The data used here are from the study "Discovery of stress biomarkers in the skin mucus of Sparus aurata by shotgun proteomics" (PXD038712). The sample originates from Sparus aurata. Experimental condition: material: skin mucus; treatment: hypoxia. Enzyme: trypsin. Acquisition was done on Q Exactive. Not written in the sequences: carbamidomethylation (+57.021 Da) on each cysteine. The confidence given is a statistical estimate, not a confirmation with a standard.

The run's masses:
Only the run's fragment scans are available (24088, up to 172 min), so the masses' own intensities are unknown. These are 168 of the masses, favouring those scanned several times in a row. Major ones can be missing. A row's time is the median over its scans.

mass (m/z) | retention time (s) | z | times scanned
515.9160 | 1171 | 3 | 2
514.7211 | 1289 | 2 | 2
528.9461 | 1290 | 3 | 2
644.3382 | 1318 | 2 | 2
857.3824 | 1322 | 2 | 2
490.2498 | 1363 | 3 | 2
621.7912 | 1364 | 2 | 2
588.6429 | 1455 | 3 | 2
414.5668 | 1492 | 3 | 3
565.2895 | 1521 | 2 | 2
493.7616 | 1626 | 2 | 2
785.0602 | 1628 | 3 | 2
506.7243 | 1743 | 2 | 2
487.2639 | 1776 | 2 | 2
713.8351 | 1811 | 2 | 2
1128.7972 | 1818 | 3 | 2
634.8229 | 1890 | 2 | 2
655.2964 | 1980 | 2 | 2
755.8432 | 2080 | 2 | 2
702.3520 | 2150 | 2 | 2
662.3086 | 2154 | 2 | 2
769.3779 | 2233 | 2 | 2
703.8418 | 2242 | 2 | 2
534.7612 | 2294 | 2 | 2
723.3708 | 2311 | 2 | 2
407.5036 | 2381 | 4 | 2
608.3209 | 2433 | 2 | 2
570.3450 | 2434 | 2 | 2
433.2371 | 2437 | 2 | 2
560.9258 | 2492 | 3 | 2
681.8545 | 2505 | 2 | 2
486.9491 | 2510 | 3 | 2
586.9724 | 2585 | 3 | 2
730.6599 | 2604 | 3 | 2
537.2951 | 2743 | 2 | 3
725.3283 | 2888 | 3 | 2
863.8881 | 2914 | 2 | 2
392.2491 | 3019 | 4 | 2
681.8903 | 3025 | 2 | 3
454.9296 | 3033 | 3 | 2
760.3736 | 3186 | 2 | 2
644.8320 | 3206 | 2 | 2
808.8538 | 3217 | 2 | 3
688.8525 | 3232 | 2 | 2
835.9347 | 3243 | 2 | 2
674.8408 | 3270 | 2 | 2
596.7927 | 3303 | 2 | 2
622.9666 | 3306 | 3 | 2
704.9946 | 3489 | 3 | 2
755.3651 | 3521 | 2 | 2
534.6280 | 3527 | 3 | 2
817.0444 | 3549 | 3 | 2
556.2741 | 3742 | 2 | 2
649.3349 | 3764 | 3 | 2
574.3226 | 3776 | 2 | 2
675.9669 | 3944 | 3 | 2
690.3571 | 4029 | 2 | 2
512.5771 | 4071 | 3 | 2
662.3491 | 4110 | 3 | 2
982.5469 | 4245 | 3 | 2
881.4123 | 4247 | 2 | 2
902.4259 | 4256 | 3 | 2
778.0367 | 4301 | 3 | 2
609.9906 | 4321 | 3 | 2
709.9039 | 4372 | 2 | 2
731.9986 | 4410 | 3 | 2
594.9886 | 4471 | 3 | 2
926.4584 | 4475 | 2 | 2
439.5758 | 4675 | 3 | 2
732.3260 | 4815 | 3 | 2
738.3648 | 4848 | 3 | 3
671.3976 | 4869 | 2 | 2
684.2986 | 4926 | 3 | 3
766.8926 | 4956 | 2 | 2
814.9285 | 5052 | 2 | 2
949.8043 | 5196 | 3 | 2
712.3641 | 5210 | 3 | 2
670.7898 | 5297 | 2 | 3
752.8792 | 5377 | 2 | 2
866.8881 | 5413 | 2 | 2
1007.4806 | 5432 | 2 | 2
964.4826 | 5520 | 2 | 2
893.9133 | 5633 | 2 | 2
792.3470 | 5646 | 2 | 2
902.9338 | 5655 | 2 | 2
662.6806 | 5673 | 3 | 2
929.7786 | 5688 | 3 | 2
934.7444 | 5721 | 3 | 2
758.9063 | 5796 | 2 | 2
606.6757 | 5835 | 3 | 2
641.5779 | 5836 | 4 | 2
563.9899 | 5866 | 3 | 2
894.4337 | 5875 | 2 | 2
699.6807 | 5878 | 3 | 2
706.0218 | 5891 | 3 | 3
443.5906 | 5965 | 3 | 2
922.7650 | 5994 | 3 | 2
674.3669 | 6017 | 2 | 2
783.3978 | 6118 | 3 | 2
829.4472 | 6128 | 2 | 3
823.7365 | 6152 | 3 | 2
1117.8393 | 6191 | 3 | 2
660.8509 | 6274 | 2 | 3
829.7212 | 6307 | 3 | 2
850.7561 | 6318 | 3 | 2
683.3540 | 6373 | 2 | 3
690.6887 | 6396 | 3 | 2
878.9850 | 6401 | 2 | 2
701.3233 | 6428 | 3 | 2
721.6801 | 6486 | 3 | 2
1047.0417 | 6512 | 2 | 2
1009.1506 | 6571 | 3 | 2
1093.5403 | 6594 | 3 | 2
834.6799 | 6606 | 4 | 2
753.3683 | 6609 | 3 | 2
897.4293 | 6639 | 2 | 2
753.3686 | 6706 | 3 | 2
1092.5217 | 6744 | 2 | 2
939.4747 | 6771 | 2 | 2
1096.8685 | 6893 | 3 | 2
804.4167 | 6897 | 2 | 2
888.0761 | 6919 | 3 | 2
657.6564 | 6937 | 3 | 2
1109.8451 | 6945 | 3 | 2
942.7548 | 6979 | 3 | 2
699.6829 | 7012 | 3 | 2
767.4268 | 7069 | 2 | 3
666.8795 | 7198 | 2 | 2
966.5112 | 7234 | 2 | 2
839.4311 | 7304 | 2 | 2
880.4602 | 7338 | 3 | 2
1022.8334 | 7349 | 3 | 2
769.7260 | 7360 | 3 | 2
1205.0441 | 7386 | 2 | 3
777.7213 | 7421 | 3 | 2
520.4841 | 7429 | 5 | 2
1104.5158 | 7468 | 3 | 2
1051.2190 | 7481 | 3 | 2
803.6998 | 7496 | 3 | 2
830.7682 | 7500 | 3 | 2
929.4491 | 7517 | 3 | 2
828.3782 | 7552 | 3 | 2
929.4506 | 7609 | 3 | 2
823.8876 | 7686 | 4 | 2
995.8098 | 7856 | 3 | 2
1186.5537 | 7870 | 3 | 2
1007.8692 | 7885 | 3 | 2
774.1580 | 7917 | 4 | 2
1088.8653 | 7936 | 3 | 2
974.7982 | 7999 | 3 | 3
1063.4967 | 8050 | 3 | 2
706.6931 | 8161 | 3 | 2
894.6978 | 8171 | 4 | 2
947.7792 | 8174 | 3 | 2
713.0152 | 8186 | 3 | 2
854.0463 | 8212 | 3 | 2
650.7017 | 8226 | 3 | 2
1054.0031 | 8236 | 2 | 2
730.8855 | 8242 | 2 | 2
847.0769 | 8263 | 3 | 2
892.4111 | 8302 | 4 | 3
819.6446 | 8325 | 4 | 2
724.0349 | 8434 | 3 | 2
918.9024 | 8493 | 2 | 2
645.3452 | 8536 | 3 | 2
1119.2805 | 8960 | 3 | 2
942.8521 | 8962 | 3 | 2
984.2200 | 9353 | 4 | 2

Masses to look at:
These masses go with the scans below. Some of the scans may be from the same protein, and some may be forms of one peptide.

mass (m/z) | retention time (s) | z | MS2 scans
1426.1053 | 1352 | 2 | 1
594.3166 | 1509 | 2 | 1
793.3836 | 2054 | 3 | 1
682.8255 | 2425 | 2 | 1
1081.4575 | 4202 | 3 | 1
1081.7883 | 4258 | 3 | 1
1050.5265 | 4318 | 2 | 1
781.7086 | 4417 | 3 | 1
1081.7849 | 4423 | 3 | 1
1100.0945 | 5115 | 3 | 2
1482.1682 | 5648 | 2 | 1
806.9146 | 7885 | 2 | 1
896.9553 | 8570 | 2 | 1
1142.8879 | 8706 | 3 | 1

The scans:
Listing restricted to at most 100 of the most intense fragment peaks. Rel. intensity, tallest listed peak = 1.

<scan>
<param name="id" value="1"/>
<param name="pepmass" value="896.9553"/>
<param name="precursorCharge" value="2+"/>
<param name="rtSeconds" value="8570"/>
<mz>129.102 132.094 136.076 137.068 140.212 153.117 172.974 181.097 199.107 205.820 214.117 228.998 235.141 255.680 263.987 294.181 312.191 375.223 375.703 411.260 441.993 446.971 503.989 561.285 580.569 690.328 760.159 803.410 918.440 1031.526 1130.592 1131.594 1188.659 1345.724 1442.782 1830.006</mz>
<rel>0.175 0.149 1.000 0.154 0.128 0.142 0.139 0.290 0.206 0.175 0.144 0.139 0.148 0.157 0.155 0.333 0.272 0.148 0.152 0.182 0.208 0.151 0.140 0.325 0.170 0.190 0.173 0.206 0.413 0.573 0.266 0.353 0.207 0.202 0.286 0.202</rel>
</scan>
Fragment assignments: 129.102 (y1-H2O), 136.076 (imm. Y), 294.181 (int. PTL-H2O), 312.191 (int. PTL), 375.223 (y3), 411.260 (int. PTLV), 561.285 (y5), 690.328 (y6), 803.410 (y7), 918.440 (y8), 1031.526 (y9), 1130.592 (y10), 1131.594 (y10 isotope)
Interpretation: GMYPTLVIDIEGELDK - high

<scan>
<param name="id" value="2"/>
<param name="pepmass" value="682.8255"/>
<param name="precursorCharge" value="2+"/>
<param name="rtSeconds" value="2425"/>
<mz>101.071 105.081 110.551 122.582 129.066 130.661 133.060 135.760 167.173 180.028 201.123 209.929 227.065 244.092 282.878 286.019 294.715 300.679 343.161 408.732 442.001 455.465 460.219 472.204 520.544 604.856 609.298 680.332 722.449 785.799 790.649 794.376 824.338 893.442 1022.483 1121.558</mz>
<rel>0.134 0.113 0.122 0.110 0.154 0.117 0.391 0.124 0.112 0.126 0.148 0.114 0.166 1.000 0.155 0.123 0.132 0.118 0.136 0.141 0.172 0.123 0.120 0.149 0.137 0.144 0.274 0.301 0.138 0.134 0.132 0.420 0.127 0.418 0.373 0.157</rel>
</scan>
Fragment assignments: 101.071 (imm. Q), 227.065 (b2-NH3), 244.092 (b2), 343.161 (b3), 472.204 (b4), 609.298 (y5), 680.332 (y6), 794.376 (y7), 893.442 (y8), 1022.483 (y9), 1121.558 (y10)
Interpretation: DQVEVNAPYSSR - very high

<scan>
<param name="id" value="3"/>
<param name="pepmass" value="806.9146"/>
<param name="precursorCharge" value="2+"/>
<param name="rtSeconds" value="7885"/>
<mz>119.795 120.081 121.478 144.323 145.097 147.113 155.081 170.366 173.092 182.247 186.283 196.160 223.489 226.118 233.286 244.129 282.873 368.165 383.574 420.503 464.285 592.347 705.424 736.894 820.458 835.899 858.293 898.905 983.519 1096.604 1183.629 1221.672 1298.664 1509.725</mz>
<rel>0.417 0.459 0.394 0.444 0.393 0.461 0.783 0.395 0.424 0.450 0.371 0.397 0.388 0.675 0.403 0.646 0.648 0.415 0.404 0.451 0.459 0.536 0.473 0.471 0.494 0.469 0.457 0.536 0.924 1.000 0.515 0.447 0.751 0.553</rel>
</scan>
Fragment assignments: 120.081 (imm. F), 145.097 (a2), 147.113 (y1), 155.081 (b2-H2O), 173.092 (b2), 226.118 (b3-H2O), 244.129 (b3), 464.285 (y4), 592.347 (y5), 705.424 (y6), 820.458 (y7), 983.519 (y8), 1096.604 (y9), 1183.629 (y10), 1298.664 (y11)
Interpretation: ATAADSLYDLQGFLK - very high

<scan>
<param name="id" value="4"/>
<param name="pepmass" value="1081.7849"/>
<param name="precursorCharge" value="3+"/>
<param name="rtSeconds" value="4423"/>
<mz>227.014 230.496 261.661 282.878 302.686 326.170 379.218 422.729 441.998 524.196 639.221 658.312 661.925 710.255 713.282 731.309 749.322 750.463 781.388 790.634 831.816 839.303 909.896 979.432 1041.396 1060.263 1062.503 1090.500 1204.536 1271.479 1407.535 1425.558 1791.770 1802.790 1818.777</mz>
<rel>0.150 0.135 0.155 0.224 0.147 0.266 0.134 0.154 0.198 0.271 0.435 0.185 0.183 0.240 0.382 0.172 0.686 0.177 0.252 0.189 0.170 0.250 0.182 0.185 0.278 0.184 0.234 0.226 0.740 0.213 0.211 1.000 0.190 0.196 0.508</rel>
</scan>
Fragment assignments: 326.170 (int. PLD), 524.196 (y4), 639.221 (y5), 710.255 (y6), 713.282 (y13^2+), 731.309 (b6-H2O), 749.322 (b6), 839.303 (y7), 909.896 (b15^2+), 1041.396 (y9), 1062.503 (a9), 1090.500 (b9), 1204.536 (b10), 1271.479 (y11), 1407.535 (y13-H2O), 1425.558 (y13), 1818.777 (b15)
Interpretation: ETRTTCPPFNPLDCEPGTETTEAN(deam)GCCK - high

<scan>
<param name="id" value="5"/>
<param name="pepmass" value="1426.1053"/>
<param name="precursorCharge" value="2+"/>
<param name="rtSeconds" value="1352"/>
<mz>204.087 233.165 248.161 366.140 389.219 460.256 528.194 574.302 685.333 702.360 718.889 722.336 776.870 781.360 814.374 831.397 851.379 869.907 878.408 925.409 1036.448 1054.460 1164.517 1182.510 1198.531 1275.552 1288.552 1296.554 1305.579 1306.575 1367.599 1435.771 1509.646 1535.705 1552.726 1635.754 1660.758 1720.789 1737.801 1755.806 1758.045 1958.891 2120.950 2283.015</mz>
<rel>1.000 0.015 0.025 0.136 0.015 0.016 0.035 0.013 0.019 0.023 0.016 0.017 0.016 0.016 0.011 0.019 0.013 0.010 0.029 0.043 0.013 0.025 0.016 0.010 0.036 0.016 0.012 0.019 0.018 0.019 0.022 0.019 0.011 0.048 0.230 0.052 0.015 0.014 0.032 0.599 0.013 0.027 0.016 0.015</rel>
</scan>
Fragment assignments: 204.087 (HexNAc oxonium), 233.165 (a2), 248.161 (y2), 366.140 (HexHexNAc oxonium), 389.219 (b3), 460.256 (b4), 528.194 (Hex2HexNAc oxonium), 574.302 (b5), 685.333 (b6-NH3), 702.360 (b6), 722.336 (y7), 776.870 (Y0^2+), 814.374 (b7-NH3), 831.397 (b7), 851.379 (y8), 878.408 (Y1^2+), 1164.517 (y11), 1275.552 (y12-NH3), 1288.552 (b12-NH3), 1305.579 (b12), 1306.575 (b12 isotope), 1552.726 (Y0), 1755.806 (Y1), 1958.891 (Y2), 2120.950 (Y3), 2283.015 (Y4)
Interpretation: LFQANQEGSTN(HexNAc4Hex3)DTK - high

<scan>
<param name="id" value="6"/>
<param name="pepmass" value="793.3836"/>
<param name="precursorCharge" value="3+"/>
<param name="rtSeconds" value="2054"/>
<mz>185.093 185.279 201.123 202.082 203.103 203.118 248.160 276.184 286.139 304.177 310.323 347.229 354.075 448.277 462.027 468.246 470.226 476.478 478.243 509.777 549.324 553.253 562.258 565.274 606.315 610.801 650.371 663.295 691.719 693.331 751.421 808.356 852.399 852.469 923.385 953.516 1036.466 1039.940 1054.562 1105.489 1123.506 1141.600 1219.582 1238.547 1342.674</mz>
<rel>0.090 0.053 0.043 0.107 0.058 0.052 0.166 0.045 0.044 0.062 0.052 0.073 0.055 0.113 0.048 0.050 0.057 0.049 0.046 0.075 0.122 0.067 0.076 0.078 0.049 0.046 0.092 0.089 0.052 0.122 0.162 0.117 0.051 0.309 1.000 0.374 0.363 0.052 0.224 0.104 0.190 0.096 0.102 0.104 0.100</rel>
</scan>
Fragment assignments: 470.226 (b4), 553.253 (y9-H2O^2+), 562.258 (y9^2+), 1105.489 (y9-H2O), 1123.506 (y9), 1141.600 (b11)
Interpretation: (pyro)-QRAMSVASILTNTMEELEESR - low

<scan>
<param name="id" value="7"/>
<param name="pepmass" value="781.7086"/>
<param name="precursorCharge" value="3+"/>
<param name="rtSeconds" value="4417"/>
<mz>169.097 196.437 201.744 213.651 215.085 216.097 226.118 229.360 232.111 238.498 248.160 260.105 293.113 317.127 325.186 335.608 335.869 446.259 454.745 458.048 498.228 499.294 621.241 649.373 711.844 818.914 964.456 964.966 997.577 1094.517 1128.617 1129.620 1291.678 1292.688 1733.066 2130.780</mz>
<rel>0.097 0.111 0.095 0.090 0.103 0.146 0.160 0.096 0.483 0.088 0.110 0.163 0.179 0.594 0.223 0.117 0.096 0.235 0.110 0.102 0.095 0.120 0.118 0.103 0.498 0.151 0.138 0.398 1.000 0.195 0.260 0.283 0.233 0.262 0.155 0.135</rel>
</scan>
Fragment assignments: 248.160 (y2), 317.127 (b3), 446.259 (y4), 499.294 (y9^2+), 649.373 (int. PNARIP), 964.456 (y16^2+), 997.577 (y9), 1128.617 (y10), 1129.620 (y10 isotope), 1291.678 (y11), 1292.688 (y11 isotope)
Interpretation: GVCVYENTEYMPNARIPTTK - high

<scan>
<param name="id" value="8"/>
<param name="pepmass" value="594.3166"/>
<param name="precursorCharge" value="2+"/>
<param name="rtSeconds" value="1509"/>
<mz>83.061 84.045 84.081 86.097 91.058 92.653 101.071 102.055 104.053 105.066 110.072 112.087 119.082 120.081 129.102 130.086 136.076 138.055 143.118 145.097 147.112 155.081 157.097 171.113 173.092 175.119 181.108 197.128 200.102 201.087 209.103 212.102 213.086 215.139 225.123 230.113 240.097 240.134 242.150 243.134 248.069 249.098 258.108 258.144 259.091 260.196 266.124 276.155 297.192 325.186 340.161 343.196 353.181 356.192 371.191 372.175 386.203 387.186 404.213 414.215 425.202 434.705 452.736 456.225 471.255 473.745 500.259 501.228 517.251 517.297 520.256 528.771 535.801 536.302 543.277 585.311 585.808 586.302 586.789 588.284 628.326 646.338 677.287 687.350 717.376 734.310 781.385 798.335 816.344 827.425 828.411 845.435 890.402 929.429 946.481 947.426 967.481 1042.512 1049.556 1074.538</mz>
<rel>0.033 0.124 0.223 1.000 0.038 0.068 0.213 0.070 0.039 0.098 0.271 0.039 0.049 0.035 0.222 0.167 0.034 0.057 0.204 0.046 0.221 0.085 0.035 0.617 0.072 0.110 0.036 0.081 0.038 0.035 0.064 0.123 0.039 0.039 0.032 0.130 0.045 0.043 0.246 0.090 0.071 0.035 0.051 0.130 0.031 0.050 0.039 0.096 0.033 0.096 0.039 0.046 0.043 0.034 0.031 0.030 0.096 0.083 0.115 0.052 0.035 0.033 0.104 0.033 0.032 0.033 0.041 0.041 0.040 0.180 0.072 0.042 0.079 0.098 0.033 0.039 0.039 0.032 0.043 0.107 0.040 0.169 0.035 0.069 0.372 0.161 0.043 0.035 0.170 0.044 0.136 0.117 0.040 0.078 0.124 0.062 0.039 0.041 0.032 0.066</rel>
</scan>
Fragment assignments: 84.045 (imm. E-H2O), 84.081 (imm. K-NH3), 86.097 (imm. L/I), 101.071 (imm. Q), 102.055 (imm. E), 129.102 (y1-H2O), 130.086 (y1-NH3), 143.118 (a2), 145.097 (int. AT-CO), 147.112 (y1), 155.081 (int. AT-H2O), 171.113 (b2), 173.092 (int. AT), 200.102 (int. QA), 201.087 (int. AE), 212.102 (int. TQ-H2O), 215.139 (int. EI-CO), 225.123 (int. EI-H2O), 230.113 (int. TQ), 240.097 (int. QE-H2O), 242.150 (b3), 243.134 (int. EI), 258.108 (int. QE), 258.144 (y2-H2O), 276.155 (y2), 325.186 (b4-H2O), 343.196 (b4), 353.181 (int. EIQ-H2O), 371.191 (int. EIQ), 386.203 (y3-H2O), 387.186 (y3-NH3), 404.213 (y3), 414.215 (y7-H2O^2+), 471.255 (b5), 473.745 (y8^2+), 500.259 (y9-H2O^2+), 517.297 (y4), 528.771 (y10-H2O^2+), 585.311 (precursor-H2O^2+), 585.808 (precursor-NH3^2+), 628.326 (y5-H2O), 646.338 (y5), 717.376 (y6), 827.425 (y7-H2O), 828.411 (y7-NH3), 845.435 (y7), 946.481 (y8), 1074.538 (y10)
Interpretation: LGATQAEIQEK - very high

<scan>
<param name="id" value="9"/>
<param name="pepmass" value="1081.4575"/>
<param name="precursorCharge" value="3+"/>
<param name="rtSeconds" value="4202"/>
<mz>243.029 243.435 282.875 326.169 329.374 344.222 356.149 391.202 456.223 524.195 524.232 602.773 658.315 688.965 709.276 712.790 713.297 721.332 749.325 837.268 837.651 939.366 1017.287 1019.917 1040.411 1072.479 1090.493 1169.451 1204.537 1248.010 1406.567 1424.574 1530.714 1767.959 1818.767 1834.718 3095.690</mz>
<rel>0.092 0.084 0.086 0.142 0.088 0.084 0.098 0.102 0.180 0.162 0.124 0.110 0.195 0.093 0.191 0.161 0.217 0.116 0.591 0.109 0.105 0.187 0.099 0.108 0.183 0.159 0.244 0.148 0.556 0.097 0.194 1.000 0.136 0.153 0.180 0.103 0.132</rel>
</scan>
Relative to scan 4, the neutral mass is about 0.98 Da lighter. The peaks in common include that scan's b6, b9, b10, b15 and y4. Moved by the same mass, divided by the ion's charge: scan 4's y6 to 709.276, y9 to 1040.411, y13 to 1424.574, y13^2+ to 712.790.
Fragment assignments: 326.169 (int. PLD), 456.223 (int. PPFN), 524.195 (y4), 602.773 (b10^2+), 709.276 (y6), 712.790 (y13^2+), 713.297 (y13^2+ isotope), 721.332 (a6), 749.325 (b6), 939.366 (y8), 1019.917 (y18^2+), 1040.411 (y9), 1072.479 (b9-H2O), 1090.493 (b9), 1169.451 (y10), 1204.537 (b10), 1406.567 (y13-H2O), 1424.574 (y13), 1818.767 (b15)
Interpretation: ETRTTCPPFNPLDCEPGTETTEANGCCK - high

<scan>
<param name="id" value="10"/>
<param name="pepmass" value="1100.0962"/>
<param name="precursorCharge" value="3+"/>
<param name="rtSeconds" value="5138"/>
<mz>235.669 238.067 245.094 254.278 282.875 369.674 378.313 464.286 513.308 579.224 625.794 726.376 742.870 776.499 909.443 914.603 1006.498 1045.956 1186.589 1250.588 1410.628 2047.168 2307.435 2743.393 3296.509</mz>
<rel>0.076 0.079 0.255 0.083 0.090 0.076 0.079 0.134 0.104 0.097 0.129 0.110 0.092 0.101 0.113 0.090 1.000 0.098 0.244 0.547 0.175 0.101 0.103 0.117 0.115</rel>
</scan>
Fragment assignments: 245.094 (int. PM(ox)), 464.286 (y4), 625.794 (y11^2+), 909.443 (y8), 1006.498 (y9), 1186.589 (y11-CH4SO), 1250.588 (y11), 1410.628 (y12)
Interpretation: TDGCCSTQSCECNTNLCPM(ox)PPTCSLGFK - low

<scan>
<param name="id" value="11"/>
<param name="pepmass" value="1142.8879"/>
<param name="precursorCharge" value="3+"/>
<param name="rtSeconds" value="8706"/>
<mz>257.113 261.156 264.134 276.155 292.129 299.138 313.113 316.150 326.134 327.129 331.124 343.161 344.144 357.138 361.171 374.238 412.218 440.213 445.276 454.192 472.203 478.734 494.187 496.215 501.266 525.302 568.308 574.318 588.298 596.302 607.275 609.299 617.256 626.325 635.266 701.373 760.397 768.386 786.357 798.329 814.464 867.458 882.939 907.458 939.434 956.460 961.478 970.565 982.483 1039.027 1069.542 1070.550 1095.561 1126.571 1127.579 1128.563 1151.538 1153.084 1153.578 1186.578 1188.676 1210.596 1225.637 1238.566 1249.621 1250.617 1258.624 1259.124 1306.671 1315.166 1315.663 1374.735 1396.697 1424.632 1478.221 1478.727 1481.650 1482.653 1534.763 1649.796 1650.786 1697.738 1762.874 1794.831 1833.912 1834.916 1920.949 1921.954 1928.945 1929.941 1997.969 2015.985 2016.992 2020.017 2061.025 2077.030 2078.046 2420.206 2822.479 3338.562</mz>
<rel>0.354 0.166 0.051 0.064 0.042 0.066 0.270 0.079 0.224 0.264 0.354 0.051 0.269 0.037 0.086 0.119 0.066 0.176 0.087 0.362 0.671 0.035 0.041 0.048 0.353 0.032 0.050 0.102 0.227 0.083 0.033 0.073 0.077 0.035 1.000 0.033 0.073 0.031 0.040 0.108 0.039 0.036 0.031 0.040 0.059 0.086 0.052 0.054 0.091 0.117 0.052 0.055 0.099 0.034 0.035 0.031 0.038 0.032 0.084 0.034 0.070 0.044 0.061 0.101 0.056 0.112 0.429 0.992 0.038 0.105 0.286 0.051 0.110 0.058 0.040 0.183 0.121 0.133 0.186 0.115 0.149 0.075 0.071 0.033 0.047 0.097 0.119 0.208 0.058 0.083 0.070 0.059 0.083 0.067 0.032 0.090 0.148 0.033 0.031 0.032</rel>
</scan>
Fragment assignments: 257.113 (b2), 264.134 (int. QY-CO), 276.155 (y2), 292.129 (int. QY), 313.113 (int. DSQ-H2O), 316.150 (a3), 326.134 (b3-H2O), 327.129 (int. PND), 331.124 (int. DSQ), 343.161 (int. NDI), 344.144 (b3), 440.213 (int. LPND), 454.192 (b4-H2O), 472.203 (b4), 494.187 (int. DSQY), 501.266 (y4), 588.298 (y5), 596.302 (int. PNDIGV), 607.275 (a5), 617.256 (b5-H2O), 635.266 (b5), 798.329 (b6), 814.464 (y7), 970.565 (y8), 1039.027 (y19^2+), 1095.561 (y20^2+), 1153.084 (y21^2+), 1153.578 (y21^2+ isotope), 1188.676 (y10), 1249.621 (y23-H2O^2+), 1258.624 (y23^2+), 1259.124 (y23^2+ isotope), 1315.166 (y24^2+), 1315.663 (y24^2+ isotope), 1374.735 (y12), 1396.697 (y25^2+), 1478.221 (y26^2+), 1534.763 (y13), 1649.796 (y14), 1650.786 (y14 isotope), 1762.874 (y15), 1833.912 (y16), 1834.916 (y16 isotope), 1920.949 (y17), 1921.954 (y17 isotope), 2020.017 (y18), 2077.030 (y19), 2078.046 (y19 isotope)
Interpretation: (ac)-VDSQYYLPNDIGVSALDCGEAFRLLSPQEK - very high

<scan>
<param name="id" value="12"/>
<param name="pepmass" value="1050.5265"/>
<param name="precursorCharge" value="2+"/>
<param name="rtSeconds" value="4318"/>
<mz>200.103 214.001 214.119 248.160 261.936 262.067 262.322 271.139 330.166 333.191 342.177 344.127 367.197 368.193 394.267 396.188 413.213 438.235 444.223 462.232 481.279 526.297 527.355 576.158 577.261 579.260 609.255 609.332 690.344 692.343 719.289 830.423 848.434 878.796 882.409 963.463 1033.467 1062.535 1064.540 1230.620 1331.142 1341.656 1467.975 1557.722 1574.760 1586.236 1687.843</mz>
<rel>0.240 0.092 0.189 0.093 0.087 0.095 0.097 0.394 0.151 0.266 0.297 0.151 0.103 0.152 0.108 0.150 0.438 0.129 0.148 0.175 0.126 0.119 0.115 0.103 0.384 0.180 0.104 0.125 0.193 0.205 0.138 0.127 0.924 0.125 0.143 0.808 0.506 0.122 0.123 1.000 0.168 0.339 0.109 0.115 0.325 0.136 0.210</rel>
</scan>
Fragment assignments: 200.103 (int. AQ), 214.119 (b3), 248.160 (y2), 271.139 (int. AAQ), 330.166 (int. LTD), 342.177 (b4), 396.188 (b5-NH3), 413.213 (b5), 526.297 (b6), 579.260 (y5), 609.332 (b7-H2O), 692.343 (y6), 830.423 (y8-H2O), 848.434 (y8), 963.463 (y9), 1062.535 (y10), 1230.620 (y12), 1341.656 (y13-NH3), 1557.722 (y15-NH3), 1574.760 (y15), 1687.843 (y16)
Interpretation: AAAQALTDQPAVN(deam)GVIDDTTK - very high

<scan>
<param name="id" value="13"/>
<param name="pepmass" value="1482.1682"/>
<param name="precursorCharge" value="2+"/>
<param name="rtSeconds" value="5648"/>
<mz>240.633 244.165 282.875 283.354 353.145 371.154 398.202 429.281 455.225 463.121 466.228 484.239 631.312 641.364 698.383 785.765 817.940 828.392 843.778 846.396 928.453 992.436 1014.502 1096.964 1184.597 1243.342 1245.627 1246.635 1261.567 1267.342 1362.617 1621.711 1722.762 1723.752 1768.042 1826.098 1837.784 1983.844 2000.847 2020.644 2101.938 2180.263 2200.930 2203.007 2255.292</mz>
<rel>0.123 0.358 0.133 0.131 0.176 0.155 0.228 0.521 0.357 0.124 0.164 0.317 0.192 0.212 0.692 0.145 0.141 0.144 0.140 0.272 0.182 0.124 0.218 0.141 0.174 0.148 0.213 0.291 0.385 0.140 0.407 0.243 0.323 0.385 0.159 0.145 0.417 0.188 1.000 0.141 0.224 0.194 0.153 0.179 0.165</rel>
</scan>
Fragment assignments: 244.165 (y2), 371.154 (b4-H2O), 398.202 (int. PDGK), 429.281 (y4), 484.239 (b5-H2O), 631.312 (b6-H2O), 641.364 (y6), 698.383 (y7), 846.396 (b8-H2O), 1014.502 (y10), 1261.567 (y12), 1362.617 (y13), 1621.711 (y15), 1722.762 (y16), 1723.752 (y16 isotope), 1837.784 (y17), 2000.847 (y18)
Interpretation: EGTTLFNTVYDTCVTSCGCVGPDGKPK - high

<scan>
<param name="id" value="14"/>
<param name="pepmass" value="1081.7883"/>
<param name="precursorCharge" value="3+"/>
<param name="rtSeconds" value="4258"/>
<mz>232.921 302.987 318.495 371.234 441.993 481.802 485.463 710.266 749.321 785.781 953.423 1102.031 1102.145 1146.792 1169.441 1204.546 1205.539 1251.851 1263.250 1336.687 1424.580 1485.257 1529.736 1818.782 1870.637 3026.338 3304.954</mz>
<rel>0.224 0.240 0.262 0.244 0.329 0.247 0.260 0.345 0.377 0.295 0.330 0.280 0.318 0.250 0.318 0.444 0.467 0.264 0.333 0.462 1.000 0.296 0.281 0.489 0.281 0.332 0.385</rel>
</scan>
Fragment assignments: 749.321 (b6), 1169.441 (y10), 1204.546 (b10), 1205.539 (b10 isotope), 1424.580 (y13), 1529.736 (b13), 1818.782 (b15)
Interpretation: ETRTTCPPFNPLDCEPGTETTEANGCCK picked at isotope +1 - low

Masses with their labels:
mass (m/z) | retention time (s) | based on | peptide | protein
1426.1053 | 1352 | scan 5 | LFQANQEGSTN(HexNAc4Hex3)DTK | Uncharacterized protein (A0A671UBK6)
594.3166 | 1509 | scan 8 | LGATQAEIQEK | ftr83
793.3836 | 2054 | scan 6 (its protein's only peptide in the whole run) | (pyro)-QRAMSVASILTNTMEELEESR (only a guess) | scn1lab, if the peptide is right (rests on one peptide)
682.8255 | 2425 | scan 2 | DQVEVNAPYSSR | ftr83
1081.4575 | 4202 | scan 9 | ETRTTCPPFNPLDCEPGTETTEANGCCK | Uncharacterized protein (A0A671UBK6)
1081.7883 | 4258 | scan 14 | ETRTTCPPFNPLDCEPGTETTEANGCCK picked at isotope +1 (uncertain) | Uncharacterized protein (A0A671UBK6), if the peptide is right
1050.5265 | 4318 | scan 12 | AAAQALTDQPAVN(deam)GVIDDTTK | DLST
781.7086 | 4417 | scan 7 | GVCVYENTEYMPNARIPTTK | Uncharacterized protein (A0A671UBK6)
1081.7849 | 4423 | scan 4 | ETRTTCPPFNPLDCEPGTETTEAN(deam)GCCK | Uncharacterized protein (A0A671UBK6)
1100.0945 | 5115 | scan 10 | TDGCCSTQSCECNTNLCPM(ox)PPTCSLGFK (uncertain) | Uncharacterized protein (A0A671UBK6), if the peptide is right
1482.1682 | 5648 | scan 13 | EGTTLFNTVYDTCVTSCGCVGPDGKPK | Uncharacterized protein (A0A671UBK6)
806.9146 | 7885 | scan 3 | ATAADSLYDLQGFLK | DENND4C
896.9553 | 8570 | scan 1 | GMYPTLVIDIEGELDK | ADSS2
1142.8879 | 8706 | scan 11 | (ac)-VDSQYYLPNDIGVSALDCGEAFRLLSPQEK | DPP3

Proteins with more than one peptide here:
- Scans 2 and 8: 2 peptides of FinTRIM family, member 83 (ftr83, A0A671U860). These scans cover residues 217-227 and 531-542 of its 594 residues.
- Scans 4, 5, 7, 9 and 13: 4 peptides of Uncharacterized protein (A0A671UBK6). These scans cover residues 438-451, 458-484, 577-596 and 907-934 of its 1041 residues. Scans 10 and 14 may belong here too.